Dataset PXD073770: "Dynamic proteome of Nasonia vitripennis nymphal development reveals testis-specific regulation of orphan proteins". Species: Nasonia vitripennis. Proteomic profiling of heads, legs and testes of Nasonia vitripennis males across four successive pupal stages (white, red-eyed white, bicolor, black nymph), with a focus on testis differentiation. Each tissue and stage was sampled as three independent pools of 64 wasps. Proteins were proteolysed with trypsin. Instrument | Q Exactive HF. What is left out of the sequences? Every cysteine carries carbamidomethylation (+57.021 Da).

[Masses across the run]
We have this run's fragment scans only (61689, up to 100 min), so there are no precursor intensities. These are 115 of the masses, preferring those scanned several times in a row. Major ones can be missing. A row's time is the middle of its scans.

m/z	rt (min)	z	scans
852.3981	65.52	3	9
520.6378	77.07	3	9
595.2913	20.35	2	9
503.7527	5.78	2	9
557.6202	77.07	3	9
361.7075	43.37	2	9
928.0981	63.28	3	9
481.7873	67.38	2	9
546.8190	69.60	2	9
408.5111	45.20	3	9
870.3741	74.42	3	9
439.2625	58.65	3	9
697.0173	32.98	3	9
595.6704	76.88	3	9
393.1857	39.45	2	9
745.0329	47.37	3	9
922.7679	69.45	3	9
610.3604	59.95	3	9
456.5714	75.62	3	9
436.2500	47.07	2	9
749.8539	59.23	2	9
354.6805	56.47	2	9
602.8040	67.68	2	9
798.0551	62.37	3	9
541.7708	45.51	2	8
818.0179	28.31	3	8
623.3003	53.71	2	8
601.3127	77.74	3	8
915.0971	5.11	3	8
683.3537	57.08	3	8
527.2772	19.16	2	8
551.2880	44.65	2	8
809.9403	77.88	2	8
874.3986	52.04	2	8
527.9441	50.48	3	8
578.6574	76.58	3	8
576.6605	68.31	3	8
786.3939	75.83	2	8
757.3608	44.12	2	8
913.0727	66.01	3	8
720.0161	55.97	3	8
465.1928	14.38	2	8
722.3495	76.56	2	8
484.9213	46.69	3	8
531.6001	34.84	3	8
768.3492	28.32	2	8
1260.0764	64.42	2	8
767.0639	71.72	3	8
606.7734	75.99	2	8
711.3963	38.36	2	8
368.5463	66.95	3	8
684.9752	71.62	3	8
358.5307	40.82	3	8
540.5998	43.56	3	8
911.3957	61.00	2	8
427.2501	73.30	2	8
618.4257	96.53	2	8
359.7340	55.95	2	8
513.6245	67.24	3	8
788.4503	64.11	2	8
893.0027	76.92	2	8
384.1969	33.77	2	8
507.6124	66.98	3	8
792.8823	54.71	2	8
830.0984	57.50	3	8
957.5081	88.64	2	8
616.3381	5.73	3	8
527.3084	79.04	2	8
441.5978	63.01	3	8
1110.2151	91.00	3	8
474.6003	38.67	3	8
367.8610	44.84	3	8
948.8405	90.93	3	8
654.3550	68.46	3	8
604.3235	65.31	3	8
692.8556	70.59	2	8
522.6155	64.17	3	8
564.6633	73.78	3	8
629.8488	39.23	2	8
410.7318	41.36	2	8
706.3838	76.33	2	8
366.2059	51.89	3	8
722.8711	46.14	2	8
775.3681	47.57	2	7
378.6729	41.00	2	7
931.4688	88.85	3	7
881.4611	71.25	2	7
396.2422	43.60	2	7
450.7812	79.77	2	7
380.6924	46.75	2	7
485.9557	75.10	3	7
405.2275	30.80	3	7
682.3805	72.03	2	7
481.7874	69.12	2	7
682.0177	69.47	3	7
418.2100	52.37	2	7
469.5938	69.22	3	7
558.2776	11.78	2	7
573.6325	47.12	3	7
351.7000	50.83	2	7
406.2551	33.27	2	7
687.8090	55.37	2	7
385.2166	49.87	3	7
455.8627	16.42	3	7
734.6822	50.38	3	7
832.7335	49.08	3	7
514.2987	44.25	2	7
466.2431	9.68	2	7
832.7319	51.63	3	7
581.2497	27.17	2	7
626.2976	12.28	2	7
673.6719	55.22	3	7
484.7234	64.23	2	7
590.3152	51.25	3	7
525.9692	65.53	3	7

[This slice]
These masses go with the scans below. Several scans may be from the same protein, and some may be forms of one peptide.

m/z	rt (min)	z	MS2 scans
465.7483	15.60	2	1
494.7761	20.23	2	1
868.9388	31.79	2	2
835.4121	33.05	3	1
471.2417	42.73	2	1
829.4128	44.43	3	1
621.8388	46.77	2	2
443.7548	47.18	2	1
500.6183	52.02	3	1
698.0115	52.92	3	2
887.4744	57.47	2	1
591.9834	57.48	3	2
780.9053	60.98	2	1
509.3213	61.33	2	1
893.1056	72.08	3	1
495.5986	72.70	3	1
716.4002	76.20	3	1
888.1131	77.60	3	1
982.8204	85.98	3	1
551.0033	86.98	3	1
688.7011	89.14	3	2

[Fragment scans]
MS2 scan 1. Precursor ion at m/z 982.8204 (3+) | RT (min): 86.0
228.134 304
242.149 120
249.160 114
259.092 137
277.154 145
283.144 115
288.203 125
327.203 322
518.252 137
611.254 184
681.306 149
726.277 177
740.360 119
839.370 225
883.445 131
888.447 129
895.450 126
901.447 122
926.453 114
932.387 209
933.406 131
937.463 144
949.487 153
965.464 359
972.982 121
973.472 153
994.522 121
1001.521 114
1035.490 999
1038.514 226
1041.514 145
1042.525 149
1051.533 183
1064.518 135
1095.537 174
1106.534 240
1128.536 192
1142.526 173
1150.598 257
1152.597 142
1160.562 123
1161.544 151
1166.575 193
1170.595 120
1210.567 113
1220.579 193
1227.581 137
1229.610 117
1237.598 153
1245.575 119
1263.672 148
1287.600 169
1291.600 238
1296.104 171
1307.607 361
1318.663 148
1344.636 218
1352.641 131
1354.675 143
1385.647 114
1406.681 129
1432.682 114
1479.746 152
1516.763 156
Ions assigned:
y8+	1035.490
y11+	1307.607
b3+	327.203
b2+	228.134
y9+	1106.534
y6+	839.370
y10+	1220.579
y4+	611.254
y5+	726.277
b12-H2O+	1263.672
y8++	518.252
b8+	883.445
y12+	1406.681
internal-AVA	242.149
Candidate: NLVINEEAVAVEEEVSNAPVIDECFR via the M+1 peak
Conf.: 90%

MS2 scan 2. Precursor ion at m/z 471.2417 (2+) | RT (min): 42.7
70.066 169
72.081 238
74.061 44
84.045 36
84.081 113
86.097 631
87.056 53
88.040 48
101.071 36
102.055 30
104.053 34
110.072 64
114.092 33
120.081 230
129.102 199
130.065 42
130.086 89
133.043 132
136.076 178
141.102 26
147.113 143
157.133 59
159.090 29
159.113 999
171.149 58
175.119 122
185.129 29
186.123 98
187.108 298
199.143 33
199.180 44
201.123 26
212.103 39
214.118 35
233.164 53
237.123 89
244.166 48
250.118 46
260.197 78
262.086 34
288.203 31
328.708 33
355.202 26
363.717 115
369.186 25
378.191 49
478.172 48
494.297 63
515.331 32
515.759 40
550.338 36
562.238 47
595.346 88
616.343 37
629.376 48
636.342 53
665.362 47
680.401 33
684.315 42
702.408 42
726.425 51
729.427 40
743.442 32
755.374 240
Ions assigned:
a2+	159.113
L/I immonium	86.097
b2+	187.108
y6+	755.374
V immonium	72.081
F immonium	120.081
y1-H2O+	129.102
y1+	147.113
C(cam) immonium	133.043
K-NH3 immonium	84.081
y1-NH3+	130.086
y5+	595.346
y2+	260.197
y4+	494.297
y6++	378.191
T immonium	74.061
internal-CT	262.086
y6-H2O++	369.186
Candidate: SVCTSFLK
Conf.: 99%

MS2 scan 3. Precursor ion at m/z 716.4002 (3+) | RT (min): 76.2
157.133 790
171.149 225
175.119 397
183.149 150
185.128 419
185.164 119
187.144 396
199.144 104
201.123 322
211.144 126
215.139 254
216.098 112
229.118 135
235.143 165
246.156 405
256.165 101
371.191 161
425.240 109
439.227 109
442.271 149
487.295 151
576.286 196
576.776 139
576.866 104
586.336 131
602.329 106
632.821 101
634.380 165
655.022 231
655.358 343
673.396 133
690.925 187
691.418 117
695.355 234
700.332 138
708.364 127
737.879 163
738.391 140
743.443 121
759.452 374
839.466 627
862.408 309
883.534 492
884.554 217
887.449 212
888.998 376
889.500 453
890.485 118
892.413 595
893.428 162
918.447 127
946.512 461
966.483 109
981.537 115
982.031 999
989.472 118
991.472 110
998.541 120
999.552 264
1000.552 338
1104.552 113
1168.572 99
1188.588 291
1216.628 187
Ions assigned:
y17++	982.031
a2+	157.133
y14++	839.466
y8+	883.534
y16++	946.512
y15++ iso1	889.500
b2+	185.128
y1+	175.119
y15++	888.998
y13++	759.452
y17+++ iso1	655.358
internal-SL	201.123
y17+++	655.022
b10++	576.286
y12++	690.925
y11++	634.380
b4+	371.191
internal-IP-CO	183.149
y8++	442.271
internal-LD	229.118
y6+	673.396
internal-IP	211.144
y10++	576.866
b11++	632.821
b3+	256.165
Candidate: ALADVCHLDRIPLANSLLR
Conf.: 99%

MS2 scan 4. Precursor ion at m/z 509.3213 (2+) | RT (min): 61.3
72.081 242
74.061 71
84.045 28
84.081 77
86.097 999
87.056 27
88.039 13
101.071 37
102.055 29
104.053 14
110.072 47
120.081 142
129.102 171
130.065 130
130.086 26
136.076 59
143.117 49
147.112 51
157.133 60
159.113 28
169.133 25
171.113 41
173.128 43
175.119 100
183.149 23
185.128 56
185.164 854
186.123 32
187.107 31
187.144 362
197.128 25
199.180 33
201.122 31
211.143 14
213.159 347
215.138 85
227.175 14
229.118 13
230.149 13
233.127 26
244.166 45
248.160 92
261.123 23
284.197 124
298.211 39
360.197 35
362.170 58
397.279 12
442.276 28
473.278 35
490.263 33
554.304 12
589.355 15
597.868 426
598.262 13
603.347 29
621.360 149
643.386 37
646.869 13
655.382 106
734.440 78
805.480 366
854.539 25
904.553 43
Ions assigned:
L/I immonium	86.097
a2+	185.164
y7+	805.480
b2+	213.159
V immonium	72.081
y1-H2O+	129.102
y5+	621.360
b3+	284.197
y2+	248.160
y6+	734.440
K-NH3 immonium	84.081
T immonium	74.061
internal-AI-CO	157.133
Y immonium	136.076
internal-PYT	362.170
internal-AI	185.128
y1+	147.112
internal-VA-CO	143.117
y8+	904.553
internal-VA	171.113
internal-AIL	298.211
y4-H2O+	490.263
internal-IL-CO	199.180
y5-H2O+	603.347
y1-NH3+	130.086
internal-PY-CO	233.127
internal-PY	261.123
internal-LP-CO	183.149
internal-IL	227.175
internal-LP	211.143
y2-H2O+	230.149
b4+	397.279
Candidate: IVAILPYTK
Conf.: 99%

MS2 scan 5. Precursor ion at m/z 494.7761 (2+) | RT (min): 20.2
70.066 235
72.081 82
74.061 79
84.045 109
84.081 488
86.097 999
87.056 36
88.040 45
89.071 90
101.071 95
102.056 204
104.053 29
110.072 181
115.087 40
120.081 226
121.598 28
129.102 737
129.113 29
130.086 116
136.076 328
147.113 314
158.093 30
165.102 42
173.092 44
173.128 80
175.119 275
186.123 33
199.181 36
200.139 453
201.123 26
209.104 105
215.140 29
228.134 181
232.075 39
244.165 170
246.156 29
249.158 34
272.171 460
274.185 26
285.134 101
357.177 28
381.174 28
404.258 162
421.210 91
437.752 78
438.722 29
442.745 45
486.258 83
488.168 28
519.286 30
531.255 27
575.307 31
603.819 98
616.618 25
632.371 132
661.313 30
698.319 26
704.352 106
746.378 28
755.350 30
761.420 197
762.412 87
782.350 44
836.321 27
Ions assigned:
L/I immonium	86.097
y1-H2O+	129.102
K-NH3 immonium	84.081
a2+	200.139
y1+	147.113
E immonium	102.056
y6+	761.420
b2+	228.134
y3+	404.258
y5+	632.371
y1-NH3+	130.086
E-H2O immonium	84.045
parent-NH3++	486.258
T immonium	74.061
y7++	437.752
D immonium	88.040
a1+	87.056
y4+	519.286
R immonium	129.113
b3+	357.177
Candidate: NLELDTRK
Conf.: 99%

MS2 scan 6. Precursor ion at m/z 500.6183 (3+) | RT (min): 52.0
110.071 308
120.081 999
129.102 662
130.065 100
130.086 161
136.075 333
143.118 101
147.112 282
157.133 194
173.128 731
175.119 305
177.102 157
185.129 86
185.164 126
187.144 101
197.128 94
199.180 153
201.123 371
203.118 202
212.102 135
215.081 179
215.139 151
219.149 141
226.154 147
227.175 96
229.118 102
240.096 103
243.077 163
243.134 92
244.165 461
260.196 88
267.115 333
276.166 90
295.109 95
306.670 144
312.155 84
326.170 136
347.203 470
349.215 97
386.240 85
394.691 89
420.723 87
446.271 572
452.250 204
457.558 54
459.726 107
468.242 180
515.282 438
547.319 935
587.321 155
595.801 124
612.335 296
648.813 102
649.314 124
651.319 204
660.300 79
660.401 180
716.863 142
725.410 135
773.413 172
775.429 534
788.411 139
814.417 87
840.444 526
Ions assigned:
y5+	547.319
y4+	446.271
y7+	775.429
b8+	840.444
y3+	347.203
b5+	515.282
y1+	175.119
b6+	612.335
y6+	660.401
b6++	306.670
internal-PID	326.170
b7+	725.410
y2+	276.166
b8++	420.723
b4+	386.240
Candidate: SGKLEPIDITVATR
Conf.: 99%

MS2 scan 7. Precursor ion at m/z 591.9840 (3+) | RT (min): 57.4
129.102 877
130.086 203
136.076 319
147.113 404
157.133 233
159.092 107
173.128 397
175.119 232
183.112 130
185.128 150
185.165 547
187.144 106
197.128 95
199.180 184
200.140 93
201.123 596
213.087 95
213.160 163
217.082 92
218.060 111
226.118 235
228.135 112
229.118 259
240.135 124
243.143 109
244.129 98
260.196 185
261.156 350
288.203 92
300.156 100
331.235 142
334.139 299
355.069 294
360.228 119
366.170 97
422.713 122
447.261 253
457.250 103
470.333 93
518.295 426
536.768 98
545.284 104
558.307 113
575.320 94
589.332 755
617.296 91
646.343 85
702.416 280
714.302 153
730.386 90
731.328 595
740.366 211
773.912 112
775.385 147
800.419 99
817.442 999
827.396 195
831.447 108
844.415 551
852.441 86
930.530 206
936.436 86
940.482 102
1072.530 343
Ions assigned:
y8+	817.442
y1-H2O+	129.102
y6+	589.332
internal-LD-CO	201.123
b7+	731.328
b8+	844.415
y5+	518.295
y1+	147.113
y2+	261.156
b10+	1072.530
y7+	702.416
internal-LD	229.118
y4+	447.261
b2-NH3+	226.118
internal-IA-CO	157.133
y9+	930.530
y1-NH3+	130.086
b8-NH3+	827.396
b7-NH3+	714.302
internal-IA	185.128
b8++	422.713
y3+	360.228
internal-NL	228.135
b2+	243.143
y9-NH3++	457.250
b9-NH3+	940.482
internal-DIA	300.156
y8-NH3+	800.419
y2-NH3+	244.129
b10++	536.768
b7++	366.170
internal-NL-CO	200.140
internal-ES	217.082
b6+	617.296
Candidate: NKTESGNLLDIAASVNK
Conf.: 99%

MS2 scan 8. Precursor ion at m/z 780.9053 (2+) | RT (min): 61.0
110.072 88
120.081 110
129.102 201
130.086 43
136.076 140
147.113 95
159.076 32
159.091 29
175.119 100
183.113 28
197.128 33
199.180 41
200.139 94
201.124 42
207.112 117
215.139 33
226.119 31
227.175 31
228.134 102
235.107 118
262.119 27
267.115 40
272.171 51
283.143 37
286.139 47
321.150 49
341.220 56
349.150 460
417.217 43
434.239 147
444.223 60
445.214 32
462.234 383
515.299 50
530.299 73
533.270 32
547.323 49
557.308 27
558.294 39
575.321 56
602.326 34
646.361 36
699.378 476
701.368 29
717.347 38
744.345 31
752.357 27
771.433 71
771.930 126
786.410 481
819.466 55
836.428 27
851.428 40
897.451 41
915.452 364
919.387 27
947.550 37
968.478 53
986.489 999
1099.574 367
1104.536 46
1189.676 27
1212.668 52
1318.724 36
Ions assigned:
y10+	986.489
y8+	786.410
y7+	699.378
b3+	349.150
b4+	462.234
y11+	1099.574
y9+	915.452
a4+	434.239
b2+	235.107
a2+	207.112
F immonium	120.081
internal-NL	228.134
y1+	175.119
internal-NL-CO	200.139
b4-H2O+	444.223
internal-NLI	341.220
b5+	575.321
y10-H2O+	968.478
y12+	1212.668
a5+	547.323
internal-LI-CO	199.180
b5-NH3+	558.294
b6+	646.361
y6+	602.326
internal-LI	227.175
internal-FN	262.119
b5-H2O+	557.308
Candidate: SFNLIAESPSPAATR
Conf.: 99%

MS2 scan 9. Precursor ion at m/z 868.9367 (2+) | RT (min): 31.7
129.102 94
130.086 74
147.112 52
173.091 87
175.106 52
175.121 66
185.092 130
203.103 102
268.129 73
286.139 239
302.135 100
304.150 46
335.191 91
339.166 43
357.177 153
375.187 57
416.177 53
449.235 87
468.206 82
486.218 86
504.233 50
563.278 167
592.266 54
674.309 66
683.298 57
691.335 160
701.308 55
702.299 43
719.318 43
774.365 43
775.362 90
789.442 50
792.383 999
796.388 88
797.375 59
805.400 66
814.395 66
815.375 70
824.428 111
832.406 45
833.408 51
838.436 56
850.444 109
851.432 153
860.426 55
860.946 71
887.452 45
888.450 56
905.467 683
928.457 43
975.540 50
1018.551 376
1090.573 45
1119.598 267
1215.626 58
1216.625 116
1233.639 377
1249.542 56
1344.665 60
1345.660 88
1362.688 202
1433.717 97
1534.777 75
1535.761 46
Ions assigned:
y7+	792.383
y8+	905.467
y11+	1233.639
y9+	1018.551
y10+	1119.598
b3-H2O+	286.139
y12+	1362.688
y5+	563.278
y6+	691.335
b4-H2O+	357.177
b2-H2O+	185.092
y11-NH3+	1216.625
b2+	203.103
internal-TAE	302.135
y13+	1433.717
y1-H2O+	129.102
y3+	335.191
y7-NH3+	775.362
y12-NH3+	1345.660
internal-TA	173.091
y4+	449.235
b5-H2O+	486.218
y14+	1534.777
y1-NH3+	130.086
b8-NH3+	815.375
y6-NH3+	674.309
b8-H2O+	814.395
y12-H2O+	1344.665
y11-H2O+	1215.626
b4+	375.187
b7-H2O+	701.308
parent-NH3++	860.426
internal-TAEN	416.177
y1+	147.112
a2+	175.106
b5+	504.233
b3+	304.150
b8+	832.406
y8-H2O+	887.452
b9-NH3+	928.457
b7+	719.318
y7-H2O+	774.365
b7-NH3+	702.299
Candidate: TTTAENTLITQNNSTK
Conf.: 99%

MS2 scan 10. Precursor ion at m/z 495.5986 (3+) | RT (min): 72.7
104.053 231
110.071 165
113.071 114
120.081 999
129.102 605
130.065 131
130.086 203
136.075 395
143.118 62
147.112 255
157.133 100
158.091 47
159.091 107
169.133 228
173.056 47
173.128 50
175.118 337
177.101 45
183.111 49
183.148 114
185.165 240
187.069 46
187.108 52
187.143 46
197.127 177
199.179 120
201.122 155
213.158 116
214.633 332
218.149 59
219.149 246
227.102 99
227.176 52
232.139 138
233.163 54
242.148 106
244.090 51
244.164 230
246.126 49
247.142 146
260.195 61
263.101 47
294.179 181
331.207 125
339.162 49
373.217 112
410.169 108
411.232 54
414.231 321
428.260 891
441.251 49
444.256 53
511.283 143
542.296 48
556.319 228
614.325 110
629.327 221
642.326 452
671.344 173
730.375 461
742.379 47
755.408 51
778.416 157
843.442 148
Ions assigned:
F immonium	120.081
y1-H2O+	129.102
y6+	730.375
b6+	642.326
b4+	414.231
y1+	147.112
M immonium	104.053
y5+	629.327
y1-NH3+	130.086
y2+	294.179
b5-H2O++	247.142
b5+	511.283
b7+	755.408
y3+	441.251
y4+	542.296
Candidate: KGDLPMITSTFFK
Conf.: 99%

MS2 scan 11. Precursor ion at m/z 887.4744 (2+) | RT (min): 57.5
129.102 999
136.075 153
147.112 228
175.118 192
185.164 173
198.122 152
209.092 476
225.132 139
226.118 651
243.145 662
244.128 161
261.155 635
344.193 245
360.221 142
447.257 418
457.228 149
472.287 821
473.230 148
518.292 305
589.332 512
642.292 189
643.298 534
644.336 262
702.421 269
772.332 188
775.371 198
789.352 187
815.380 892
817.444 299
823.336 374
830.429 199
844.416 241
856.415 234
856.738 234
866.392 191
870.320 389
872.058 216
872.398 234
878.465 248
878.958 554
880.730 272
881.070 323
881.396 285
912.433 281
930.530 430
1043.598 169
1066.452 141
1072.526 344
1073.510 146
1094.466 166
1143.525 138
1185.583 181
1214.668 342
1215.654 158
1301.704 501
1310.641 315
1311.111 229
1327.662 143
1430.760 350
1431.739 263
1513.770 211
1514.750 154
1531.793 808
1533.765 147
The same neutral mass as scan 7, at another charge and at about the same time. Shared peaks include that scan's y2+, y3+, y4+, y5+, y6+, y7+, y8+ and y9+.
Ions assigned:
y1-H2O+	129.102
y15+	1531.793
b2+	243.145
b2-NH3+	226.118
y2+	261.155
parent-NH3++	878.958
y6+	589.332
y13+	1301.704
y9+	930.530
y4+	447.257
y14+	1430.760
b10+	1072.526
y12+	1214.668
b13-NH3+	1310.641
y5+	518.292
y8+	817.444
y7+	702.421
parent-H2O++	878.465
b3+	344.193
b8+	844.416
y1+	147.112
b15+	1513.770
y10+	1043.598
y2-NH3+	244.128
y15-NH3+	1514.750
b4+	473.230
b13+	1327.662
y3+	360.221
b2-H2O+	225.132
Candidate: NKTESGNLLDIAASVNK
Conf.: 99%

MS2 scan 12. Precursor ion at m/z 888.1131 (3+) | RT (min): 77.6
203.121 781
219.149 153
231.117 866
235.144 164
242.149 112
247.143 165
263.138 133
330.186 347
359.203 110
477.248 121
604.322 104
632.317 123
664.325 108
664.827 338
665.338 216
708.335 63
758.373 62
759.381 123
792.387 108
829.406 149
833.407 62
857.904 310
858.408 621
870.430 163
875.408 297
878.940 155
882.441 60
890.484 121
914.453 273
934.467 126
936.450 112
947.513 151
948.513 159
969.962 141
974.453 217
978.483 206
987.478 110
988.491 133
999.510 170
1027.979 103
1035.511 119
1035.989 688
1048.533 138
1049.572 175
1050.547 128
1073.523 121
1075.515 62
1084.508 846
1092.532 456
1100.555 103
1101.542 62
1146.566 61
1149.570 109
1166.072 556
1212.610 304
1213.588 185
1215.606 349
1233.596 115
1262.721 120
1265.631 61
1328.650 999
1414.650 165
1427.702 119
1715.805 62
Ions assigned:
b2+	231.117
y9+	1084.508
a2+	203.121
y18++	1035.989
y7+	858.408
y20++	1166.072
y19++	1092.532
y21++	1215.606
b3+	330.186
y11++ iso1	664.827
y15++	857.904
y10+	1212.610
y16++	914.453
y17++	978.483
y12+	1414.650
internal-VF	247.143
internal-VF-CO	219.149
y17-NH3++	969.962
y5+	632.317
b4+	477.248
internal-QL	242.149
y3+	359.203
y11++	664.325
b7+	833.407
Candidate: MVVFLDQLSNVSDKPEPECISPR via the M+2 peak
Conf.: 99%

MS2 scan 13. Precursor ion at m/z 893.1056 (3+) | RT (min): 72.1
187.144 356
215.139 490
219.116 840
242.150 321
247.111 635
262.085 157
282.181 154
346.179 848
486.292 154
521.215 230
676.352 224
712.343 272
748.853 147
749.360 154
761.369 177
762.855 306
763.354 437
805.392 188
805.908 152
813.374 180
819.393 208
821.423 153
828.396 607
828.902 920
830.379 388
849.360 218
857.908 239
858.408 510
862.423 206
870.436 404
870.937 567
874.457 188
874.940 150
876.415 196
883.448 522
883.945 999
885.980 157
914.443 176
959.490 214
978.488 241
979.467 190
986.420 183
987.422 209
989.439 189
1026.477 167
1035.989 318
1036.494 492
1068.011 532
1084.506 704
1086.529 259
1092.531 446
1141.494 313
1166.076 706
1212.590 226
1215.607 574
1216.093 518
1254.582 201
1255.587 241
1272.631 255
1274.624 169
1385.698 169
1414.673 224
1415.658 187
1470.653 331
Ions assigned:
b3+	346.179
a2+	219.116
y20++	1166.076
y9+	1084.506
b2+	247.111
y21++	1215.607
y7+	858.408
y18++ iso1	1036.494
y19++	1092.531
y18++	1035.989
y17++	978.488
y15++	857.908
y10+	1212.590
y12+	1414.673
y14-H2O++	805.392
y6+	761.369
y16++	914.443
y13-NH3++ iso1	749.360
b3-CH4SO+	282.181
y13-NH3++	748.853
Candidate: M[+15.9949]VVFLDQLSNVSDKPEPECISPR via the M+1 peak
Conf.: 99%

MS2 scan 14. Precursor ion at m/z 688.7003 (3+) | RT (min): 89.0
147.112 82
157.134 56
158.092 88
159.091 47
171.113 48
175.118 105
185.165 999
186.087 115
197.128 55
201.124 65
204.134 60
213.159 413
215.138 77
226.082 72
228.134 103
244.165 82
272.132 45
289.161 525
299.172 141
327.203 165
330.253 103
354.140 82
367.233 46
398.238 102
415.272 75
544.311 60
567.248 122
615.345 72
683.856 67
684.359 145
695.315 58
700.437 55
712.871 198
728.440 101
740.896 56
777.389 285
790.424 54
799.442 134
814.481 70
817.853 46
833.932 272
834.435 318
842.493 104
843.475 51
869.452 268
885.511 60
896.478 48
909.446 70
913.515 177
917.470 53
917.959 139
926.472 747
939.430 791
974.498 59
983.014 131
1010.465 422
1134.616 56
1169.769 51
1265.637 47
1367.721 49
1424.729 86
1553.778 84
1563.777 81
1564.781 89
Ions assigned:
y12++ iso1	684.359
y1+	147.112
b3-H2O+	354.140
b2-H2O+	226.082
y12++	683.856
y2+	204.134
y10+	1134.616
Candidate: ENQIVLTMEDAINKFIGK via the M+1 peak
Conf.: 65%
Could also be: VLNQKEGLSAQTYWSLAR - 10%
Different peptides fit this precursor.

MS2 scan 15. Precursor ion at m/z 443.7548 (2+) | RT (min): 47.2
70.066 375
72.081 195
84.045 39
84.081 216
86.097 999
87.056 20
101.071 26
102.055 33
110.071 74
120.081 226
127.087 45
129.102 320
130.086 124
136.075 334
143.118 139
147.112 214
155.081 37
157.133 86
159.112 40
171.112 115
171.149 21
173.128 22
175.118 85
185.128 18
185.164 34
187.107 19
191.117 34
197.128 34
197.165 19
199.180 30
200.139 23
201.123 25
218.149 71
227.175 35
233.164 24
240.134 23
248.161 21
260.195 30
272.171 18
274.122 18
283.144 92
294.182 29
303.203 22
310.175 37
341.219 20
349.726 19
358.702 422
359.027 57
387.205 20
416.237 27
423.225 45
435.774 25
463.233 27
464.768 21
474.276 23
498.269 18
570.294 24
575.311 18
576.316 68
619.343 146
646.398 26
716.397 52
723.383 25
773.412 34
Ions assigned:
L/I immonium	86.097
y6++	358.702
P immonium	70.066
y1-H2O+	129.102
F immonium	120.081
K-NH3 immonium	84.081
y1+	147.112
V immonium	72.081
y5+	619.343
a2+	143.118
y1-NH3+	130.086
b2+	171.112
y6+	716.397
internal-GP-CO	127.087
y3+	423.225
E-H2O immonium	84.045
internal-GP	155.081
y5++	310.175
internal-PV	197.128
y7+	773.412
E immonium	102.055
internal-PPV	294.182
internal-PPVFE	570.294
Candidate: LGPPVFEK
Conf.: 95%

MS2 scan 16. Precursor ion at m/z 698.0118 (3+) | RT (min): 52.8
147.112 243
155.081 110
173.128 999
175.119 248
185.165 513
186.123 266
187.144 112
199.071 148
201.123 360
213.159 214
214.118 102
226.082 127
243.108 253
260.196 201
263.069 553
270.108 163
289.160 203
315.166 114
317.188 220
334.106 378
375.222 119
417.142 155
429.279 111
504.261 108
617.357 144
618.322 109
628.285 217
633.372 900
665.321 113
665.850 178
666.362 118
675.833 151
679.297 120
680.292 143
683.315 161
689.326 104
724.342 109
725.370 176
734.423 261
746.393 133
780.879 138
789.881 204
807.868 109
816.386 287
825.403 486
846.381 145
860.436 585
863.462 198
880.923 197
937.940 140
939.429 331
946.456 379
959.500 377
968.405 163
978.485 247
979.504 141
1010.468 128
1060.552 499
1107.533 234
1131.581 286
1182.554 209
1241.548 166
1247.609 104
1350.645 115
Ions assigned:
a2+	173.128
y5+	633.372
y14++	825.403
y16++	946.456
b2+	201.123
y14-H2O++	816.386
y6+	734.423
internal-NQ	243.108
y1+	175.119
y8+	978.485
y9+	1107.533
y5++	317.188
y13++	789.881
y7+	863.462
y15-NH3++	880.923
y12++	725.370
y11++	675.833
y16-NH3++	937.940
y13-H2O++	780.879
y11+	1350.645
b3+	315.166
y10++	618.322
Candidate: SLNQAEVDKEDETPTLFR
Conf.: 99%
Likely interfering peptide: M[+15.9949]DATVNELEDIK (2+, m/z 697.33): y1+ 147.112, y2+ 260.196, b2+ 263.069, b3+ 334.106, y3+ 375.222, y6+ 746.393, y7+ 860.436, y8+ 959.500, y9+ 1060.552, y10+ 1131.581

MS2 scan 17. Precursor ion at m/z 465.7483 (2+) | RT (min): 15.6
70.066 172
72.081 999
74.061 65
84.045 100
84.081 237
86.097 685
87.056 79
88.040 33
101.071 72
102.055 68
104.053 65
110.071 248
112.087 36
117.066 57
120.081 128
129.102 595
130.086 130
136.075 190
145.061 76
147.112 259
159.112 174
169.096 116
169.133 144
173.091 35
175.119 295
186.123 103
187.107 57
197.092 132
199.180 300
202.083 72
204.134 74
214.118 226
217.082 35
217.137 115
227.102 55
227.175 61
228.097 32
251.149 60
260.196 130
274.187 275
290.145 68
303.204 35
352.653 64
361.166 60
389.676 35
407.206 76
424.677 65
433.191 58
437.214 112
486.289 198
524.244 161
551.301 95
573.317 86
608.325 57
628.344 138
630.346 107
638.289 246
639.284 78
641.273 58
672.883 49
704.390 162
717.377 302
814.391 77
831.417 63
Ions assigned:
V immonium	72.081
L/I immonium	86.097
y1-H2O+	129.102
y7+	717.377
y1+	147.112
K-NH3 immonium	84.081
b2+	214.118
y4+	486.289
P immonium	70.066
b6-H2O+	524.244
b2-NH3+	197.092
y2+	260.196
y1-NH3+	130.086
y6+	630.346
a2+	186.123
E-H2O immonium	84.045
y5+	573.317
N immonium	87.056
y8-NH3+	814.391
y8-H2O++	407.206
internal-SG	145.061
internal-NS	202.083
E immonium	102.055
y8+	831.417
internal-SG-CO	117.066
internal-PE	227.102
Candidate: VNSGSPEIK
Conf.: 99%

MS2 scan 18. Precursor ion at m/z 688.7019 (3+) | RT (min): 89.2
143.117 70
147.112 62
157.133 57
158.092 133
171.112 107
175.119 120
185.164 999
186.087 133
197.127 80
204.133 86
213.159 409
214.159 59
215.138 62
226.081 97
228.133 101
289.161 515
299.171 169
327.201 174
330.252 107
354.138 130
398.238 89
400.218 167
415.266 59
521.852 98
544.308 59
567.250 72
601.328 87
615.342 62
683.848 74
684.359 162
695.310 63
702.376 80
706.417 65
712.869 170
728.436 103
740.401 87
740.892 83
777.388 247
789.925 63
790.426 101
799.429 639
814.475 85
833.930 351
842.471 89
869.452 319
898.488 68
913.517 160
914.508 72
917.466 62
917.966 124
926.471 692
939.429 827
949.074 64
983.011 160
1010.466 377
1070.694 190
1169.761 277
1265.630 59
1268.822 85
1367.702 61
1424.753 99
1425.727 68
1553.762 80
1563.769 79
Ions assigned:
b3-H2O+	354.138
y14++ iso1	790.426
b2-H2O+	226.081
y13++	740.401
y2+	204.133
y12++	683.848
y6+	706.417
y14++	789.925
y1+	147.112
y11+	1265.630
Candidate: ENQIVLTMEDAINKFIGK via the M+1 peak
Conf.: 75%

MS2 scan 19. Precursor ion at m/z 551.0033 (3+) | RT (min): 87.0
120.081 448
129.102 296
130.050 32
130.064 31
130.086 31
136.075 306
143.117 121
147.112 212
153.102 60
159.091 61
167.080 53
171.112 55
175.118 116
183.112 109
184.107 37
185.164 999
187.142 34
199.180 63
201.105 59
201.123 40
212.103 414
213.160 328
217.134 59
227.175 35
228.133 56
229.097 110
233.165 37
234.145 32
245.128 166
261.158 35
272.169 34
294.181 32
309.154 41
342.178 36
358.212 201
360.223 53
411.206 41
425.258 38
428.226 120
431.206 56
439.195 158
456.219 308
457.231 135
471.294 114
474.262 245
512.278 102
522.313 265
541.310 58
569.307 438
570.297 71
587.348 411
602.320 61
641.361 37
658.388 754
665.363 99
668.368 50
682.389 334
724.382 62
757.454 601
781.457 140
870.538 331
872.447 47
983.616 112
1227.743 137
Ions assigned:
a2+	185.164
y6+	658.388
y7+	757.454
F immonium	120.081
internal-PNPFI	569.307
internal-PN	212.103
y5+	587.348
internal-PNPFII	682.389
y8+	870.538
b2+	213.160
internal-PNPF	456.219
y1-H2O+	129.102
y4+	474.262
y1+	147.112
internal-PFI	358.212
internal-PF	245.128
b7+	781.457
y11+	1227.743
internal-VA-CO	143.117
internal-PFII	471.294
y9+	983.616
internal-II-CO	199.180
internal-PF-CO	217.134
internal-LN	228.133
internal-VA	171.112
y3+	360.223
b6+	668.368
internal-PNP	309.154
y6-NH3+	641.361
internal-PN-CO	184.107
internal-FI-CO	233.165
internal-LNN	342.178
internal-II	227.175
internal-FI	261.158
y5++	294.181
y1-NH3+	130.086
Candidate: LVPNPFIIVALNNVK
Conf.: 99%

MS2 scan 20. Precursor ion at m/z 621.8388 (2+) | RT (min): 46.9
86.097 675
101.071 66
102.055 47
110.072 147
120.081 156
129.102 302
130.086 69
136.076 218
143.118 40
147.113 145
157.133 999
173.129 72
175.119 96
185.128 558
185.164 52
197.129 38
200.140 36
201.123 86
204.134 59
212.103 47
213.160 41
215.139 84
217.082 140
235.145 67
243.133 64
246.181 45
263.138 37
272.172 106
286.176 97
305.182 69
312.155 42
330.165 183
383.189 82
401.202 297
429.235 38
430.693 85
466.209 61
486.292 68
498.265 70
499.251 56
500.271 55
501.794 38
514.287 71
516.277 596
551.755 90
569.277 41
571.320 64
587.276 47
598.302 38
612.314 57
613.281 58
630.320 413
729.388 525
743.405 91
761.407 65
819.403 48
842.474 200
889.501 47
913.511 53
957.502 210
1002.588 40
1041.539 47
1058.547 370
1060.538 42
Ions assigned:
a2+	157.133
L/I immonium	86.097
y5+	516.277
b2+	185.128
y7+	729.388
y6+	630.320
y10+	1058.547
y1-H2O+	129.102
b4+	401.202
y9+	957.502
y8+	842.474
internal-ITD	330.165
y1+	147.113
internal-TD	217.082
b3+	286.176
internal-IT	215.139
b4-H2O+	383.189
b5+	514.287
y5-H2O+	498.265
y3+	305.182
y1-NH3+	130.086
a5+	486.292
y2+	204.134
y6-H2O+	612.314
y5-NH3+	499.251
internal-IV-CO	185.164
internal-NP	212.103
internal-ITD-H2O	312.155
internal-IV	213.160
internal-IT-H2O	197.129
internal-TDIV	429.235
Candidate: AITDIVNPNTGK
Conf.: 99%

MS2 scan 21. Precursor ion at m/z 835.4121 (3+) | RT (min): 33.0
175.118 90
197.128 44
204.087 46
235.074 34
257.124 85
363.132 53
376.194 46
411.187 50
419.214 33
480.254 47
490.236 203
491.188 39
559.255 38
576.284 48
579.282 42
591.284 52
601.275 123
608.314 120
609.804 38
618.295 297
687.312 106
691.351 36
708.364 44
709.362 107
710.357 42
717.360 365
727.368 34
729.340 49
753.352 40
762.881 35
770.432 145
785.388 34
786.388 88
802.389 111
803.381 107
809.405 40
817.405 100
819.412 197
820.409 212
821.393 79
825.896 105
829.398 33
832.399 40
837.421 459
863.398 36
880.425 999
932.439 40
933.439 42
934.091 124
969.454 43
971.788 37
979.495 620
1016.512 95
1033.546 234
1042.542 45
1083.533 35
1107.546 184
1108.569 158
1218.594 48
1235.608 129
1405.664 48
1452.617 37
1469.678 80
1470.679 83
Ions assigned:
y7+	880.425
y8+	979.495
b7+	837.421
y6+	717.360
y5+	618.295
b9+	1033.546
b7-H2O+ iso1	820.409
y4+	490.236
b7-H2O+	819.412
y9+	1107.546
y10+	1235.608
b5+	608.314
b6+	709.362
b14-NH3++	803.381
internal-PVSM[+15.9949]QQ	687.312
b9-NH3+	1016.512
y1+	175.118
internal-QQ	257.124
y12+ iso1	1470.679
y12+	1469.678
internal-SM[+15.9949]Q	363.132
b5-NH3+	591.284
y10-NH3+	1218.594
b4+	480.254
y3+	376.194
internal-PV	197.128
internal-SM[+15.9949]QQ	491.188
internal-PVSM[+15.9949]Q	559.255
y7-NH3+	863.398
b6-H2O+	691.351
internal-SM[+15.9949]	235.074
b7++	419.214
Candidate: QTHLQTQPVSM[+15.9949]QQVYVQNSNR via the M+2 peak
Conf.: 99%

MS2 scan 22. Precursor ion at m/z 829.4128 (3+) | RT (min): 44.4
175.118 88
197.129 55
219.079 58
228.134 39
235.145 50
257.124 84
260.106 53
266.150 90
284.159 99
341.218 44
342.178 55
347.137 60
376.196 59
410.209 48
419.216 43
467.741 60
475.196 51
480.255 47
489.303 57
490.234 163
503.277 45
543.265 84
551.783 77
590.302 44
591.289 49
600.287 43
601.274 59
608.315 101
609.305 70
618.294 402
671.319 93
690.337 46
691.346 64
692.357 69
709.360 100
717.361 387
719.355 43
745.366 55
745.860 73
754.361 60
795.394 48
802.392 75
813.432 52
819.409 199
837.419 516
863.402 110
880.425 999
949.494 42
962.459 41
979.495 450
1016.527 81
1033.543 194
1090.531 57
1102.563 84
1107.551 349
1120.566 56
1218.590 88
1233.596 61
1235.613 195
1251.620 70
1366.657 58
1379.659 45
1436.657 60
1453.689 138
Ions assigned:
y7+	880.425
b7+	837.419
y8+	979.495
y5+	618.294
y6+	717.361
y9+	1107.551
b7-H2O+	819.409
y10+	1235.613
b9+	1033.543
y4+	490.234
y12+	1453.689
y7-NH3+	863.402
b5+	608.315
b6+	709.360
internal-PVS	284.159
internal-PVSMQQ	671.319
internal-PVS-H2O	266.150
y1+	175.118
y10-NH3+	1218.590
b10-H2O+	1102.563
internal-QQ	257.124
b9-NH3+	1016.527
b10-H2O++	551.783
b13-NH3++	745.860
y10-H2O++	609.305
b11+	1251.620
b6-H2O+	691.346
b11-H2O+	1233.596
y12-NH3+	1436.657
internal-SMQ	347.137
b8++	467.741
b13++	754.361
y3+	376.196
y5-NH3+	601.274
internal-SM	219.079
y11+	1366.657
y9-NH3+	1090.531
b10+	1120.566
internal-PV	197.129
b13-H2O++	745.366
internal-VQN	342.178
internal-MQ	260.106
internal-SMQQ	475.196
b5-NH3+	591.289
b7-H2O++	410.209
b14-NH3++	795.394
b4+	480.255
b12++	690.337
b12+	1379.659
b5-H2O+	590.302
b7++	419.216
y5-H2O+	600.287
y8-NH3+	962.459
internal-QV	228.134
Candidate: QTHLQTQPVSMQQVYVQNSNR
Conf.: 99%

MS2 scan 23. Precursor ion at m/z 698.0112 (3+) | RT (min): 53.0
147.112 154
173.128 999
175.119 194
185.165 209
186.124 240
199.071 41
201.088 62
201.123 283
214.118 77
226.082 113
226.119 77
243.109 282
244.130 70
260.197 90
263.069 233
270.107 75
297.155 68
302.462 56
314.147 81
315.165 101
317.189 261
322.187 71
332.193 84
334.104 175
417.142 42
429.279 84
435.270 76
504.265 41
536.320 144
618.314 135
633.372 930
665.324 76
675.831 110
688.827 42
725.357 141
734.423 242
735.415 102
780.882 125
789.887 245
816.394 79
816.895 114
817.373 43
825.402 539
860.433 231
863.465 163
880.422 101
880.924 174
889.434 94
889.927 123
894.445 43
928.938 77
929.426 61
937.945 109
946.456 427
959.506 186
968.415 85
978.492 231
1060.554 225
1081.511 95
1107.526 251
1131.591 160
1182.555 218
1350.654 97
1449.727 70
Same precursor as scan 16 and at about the same time. The peaks in common include that scan's y9+, y10++, y11+, y11++, y12++, y13++, y14++ and y16++.
Ions assigned:
a2+	173.128
y5+	633.372
y14++	825.402
y16++	946.456
b2+	201.123
internal-NQ	243.109
y5++	317.189
y9+	1107.526
y13++	789.887
y6+	734.423
y8+	978.492
y1+	175.119
y15-NH3++	880.924
y7+	863.465
y4+	536.320
y12++	725.357
y10++	618.314
y13-H2O++	780.882
y14-NH3++	816.895
y11++	675.831
y16-NH3++	937.945
b3+	315.165
y15-H2O++	880.422
y11+	1350.654
y15++	889.434
internal-NQA	314.147
y14-H2O++	816.394
y3+	435.270
y2+	322.187
internal-DK	244.130
y12+	1449.727
b3-H2O+	297.155
internal-AE	201.088
Candidate: SLNQAEVDKEDETPTLFR
Conf.: 99%
Likely interfering peptide: M[+15.9949]DATVNELEDIK (2+, m/z 697.33): y1+ 147.112, y2+ 260.197, b2+ 263.069, b3+ 334.104, y4+ 504.265, y7+ 860.433, y8+ 959.506, y9+ 1060.554, y10+ 1131.591

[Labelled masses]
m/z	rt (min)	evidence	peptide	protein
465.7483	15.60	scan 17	VNSGSPEIK	Uncharacterized protein (A0A7M6W8J7)
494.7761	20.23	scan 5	NLELDTRK	Uncharacterized protein (A0A7M6W8J7)
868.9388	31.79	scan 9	TTTAENTLITQNNSTK	Uncharacterized protein (A0A7M6W8J7)
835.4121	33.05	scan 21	QTHLQTQPVSM[+15.9949]QQVYVQNSNR via the M+2 peak	Uncharacterized protein (A0A7M6W8J7)
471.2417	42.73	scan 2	SVCTSFLK	Ras GTPase-activating protein 1 (A0A7M7Q9Z1)
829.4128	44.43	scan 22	QTHLQTQPVSMQQVYVQNSNR	Uncharacterized protein (A0A7M6W8J7)
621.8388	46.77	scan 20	AITDIVNPNTGK	Uncharacterized protein (A0A7M6W8J7)
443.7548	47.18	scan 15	LGPPVFEK	SUI1 domain-containing protein (A0A7M7LUL9)
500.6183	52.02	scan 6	SGKLEPIDITVATR	SUI1 domain-containing protein (A0A7M7LUL9)
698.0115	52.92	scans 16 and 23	SLNQAEVDKEDETPTLFR	Ras GTPase-activating protein 1 (A0A7M7Q9Z1)
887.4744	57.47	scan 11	NKTESGNLLDIAASVNK	Uncharacterized protein (A0A7M6W8J7)
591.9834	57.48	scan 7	NKTESGNLLDIAASVNK	Uncharacterized protein (A0A7M6W8J7)
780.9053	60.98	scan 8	SFNLIAESPSPAATR	Ras GTPase-activating protein 1 (A0A7M7Q9Z1)
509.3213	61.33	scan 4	IVAILPYTK	Ras GTPase-activating protein 1 (A0A7M7Q9Z1)
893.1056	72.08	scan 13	M[+15.9949]VVFLDQLSNVSDKPEPECISPR via the M+1 peak	Ras GTPase-activating protein 1 (A0A7M7Q9Z1)
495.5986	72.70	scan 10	KGDLPMITSTFFK	SUI1 domain-containing protein (A0A7M7LUL9)
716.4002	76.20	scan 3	ALADVCHLDRIPLANSLLR	Ras GTPase-activating protein 1 (A0A7M7Q9Z1)
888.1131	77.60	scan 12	MVVFLDQLSNVSDKPEPECISPR via the M+2 peak	Ras GTPase-activating protein 1 (A0A7M7Q9Z1)
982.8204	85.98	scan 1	NLVINEEAVAVEEEVSNAPVIDECFR via the M+1 peak	SUI1 domain-containing protein (A0A7M7LUL9)
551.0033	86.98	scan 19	LVPNPFIIVALNNVK	Ras GTPase-activating protein 1 (A0A7M7Q9Z1)
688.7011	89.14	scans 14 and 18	ENQIVLTMEDAINKFIGK via the M+1 peak (uncertain)	SUI1 domain-containing protein (A0A7M7LUL9), if the peptide is right

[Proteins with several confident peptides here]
- Scans 1, 6, 10 and 15: 4 peptides of SUI1 domain-containing protein (100119522, A0A7M7LUL9). These scans cover residues 195-202, 295-307, 366-391 and 483-496 of its 576 residues. Scans 14 and 18 may belong here too.
- Scans 2, 3, 4, 8, 12, 13, 16, 19 and 23: 7 peptides of Ras GTPase-activating protein 1 (A0A7M7Q9Z1). These scans cover residues 179-187, 509-523, 637-655, 669-686, 701-708, 811-825 and 864-886 of its 943 residues.
- Scans 5, 7, 9, 11, 17, 20, 21 and 22: 6 peptides of Uncharacterized protein (A0A7M6W8J7). These scans cover residues 157-177, 398-409, 543-584 and 637-644 of its 658 residues.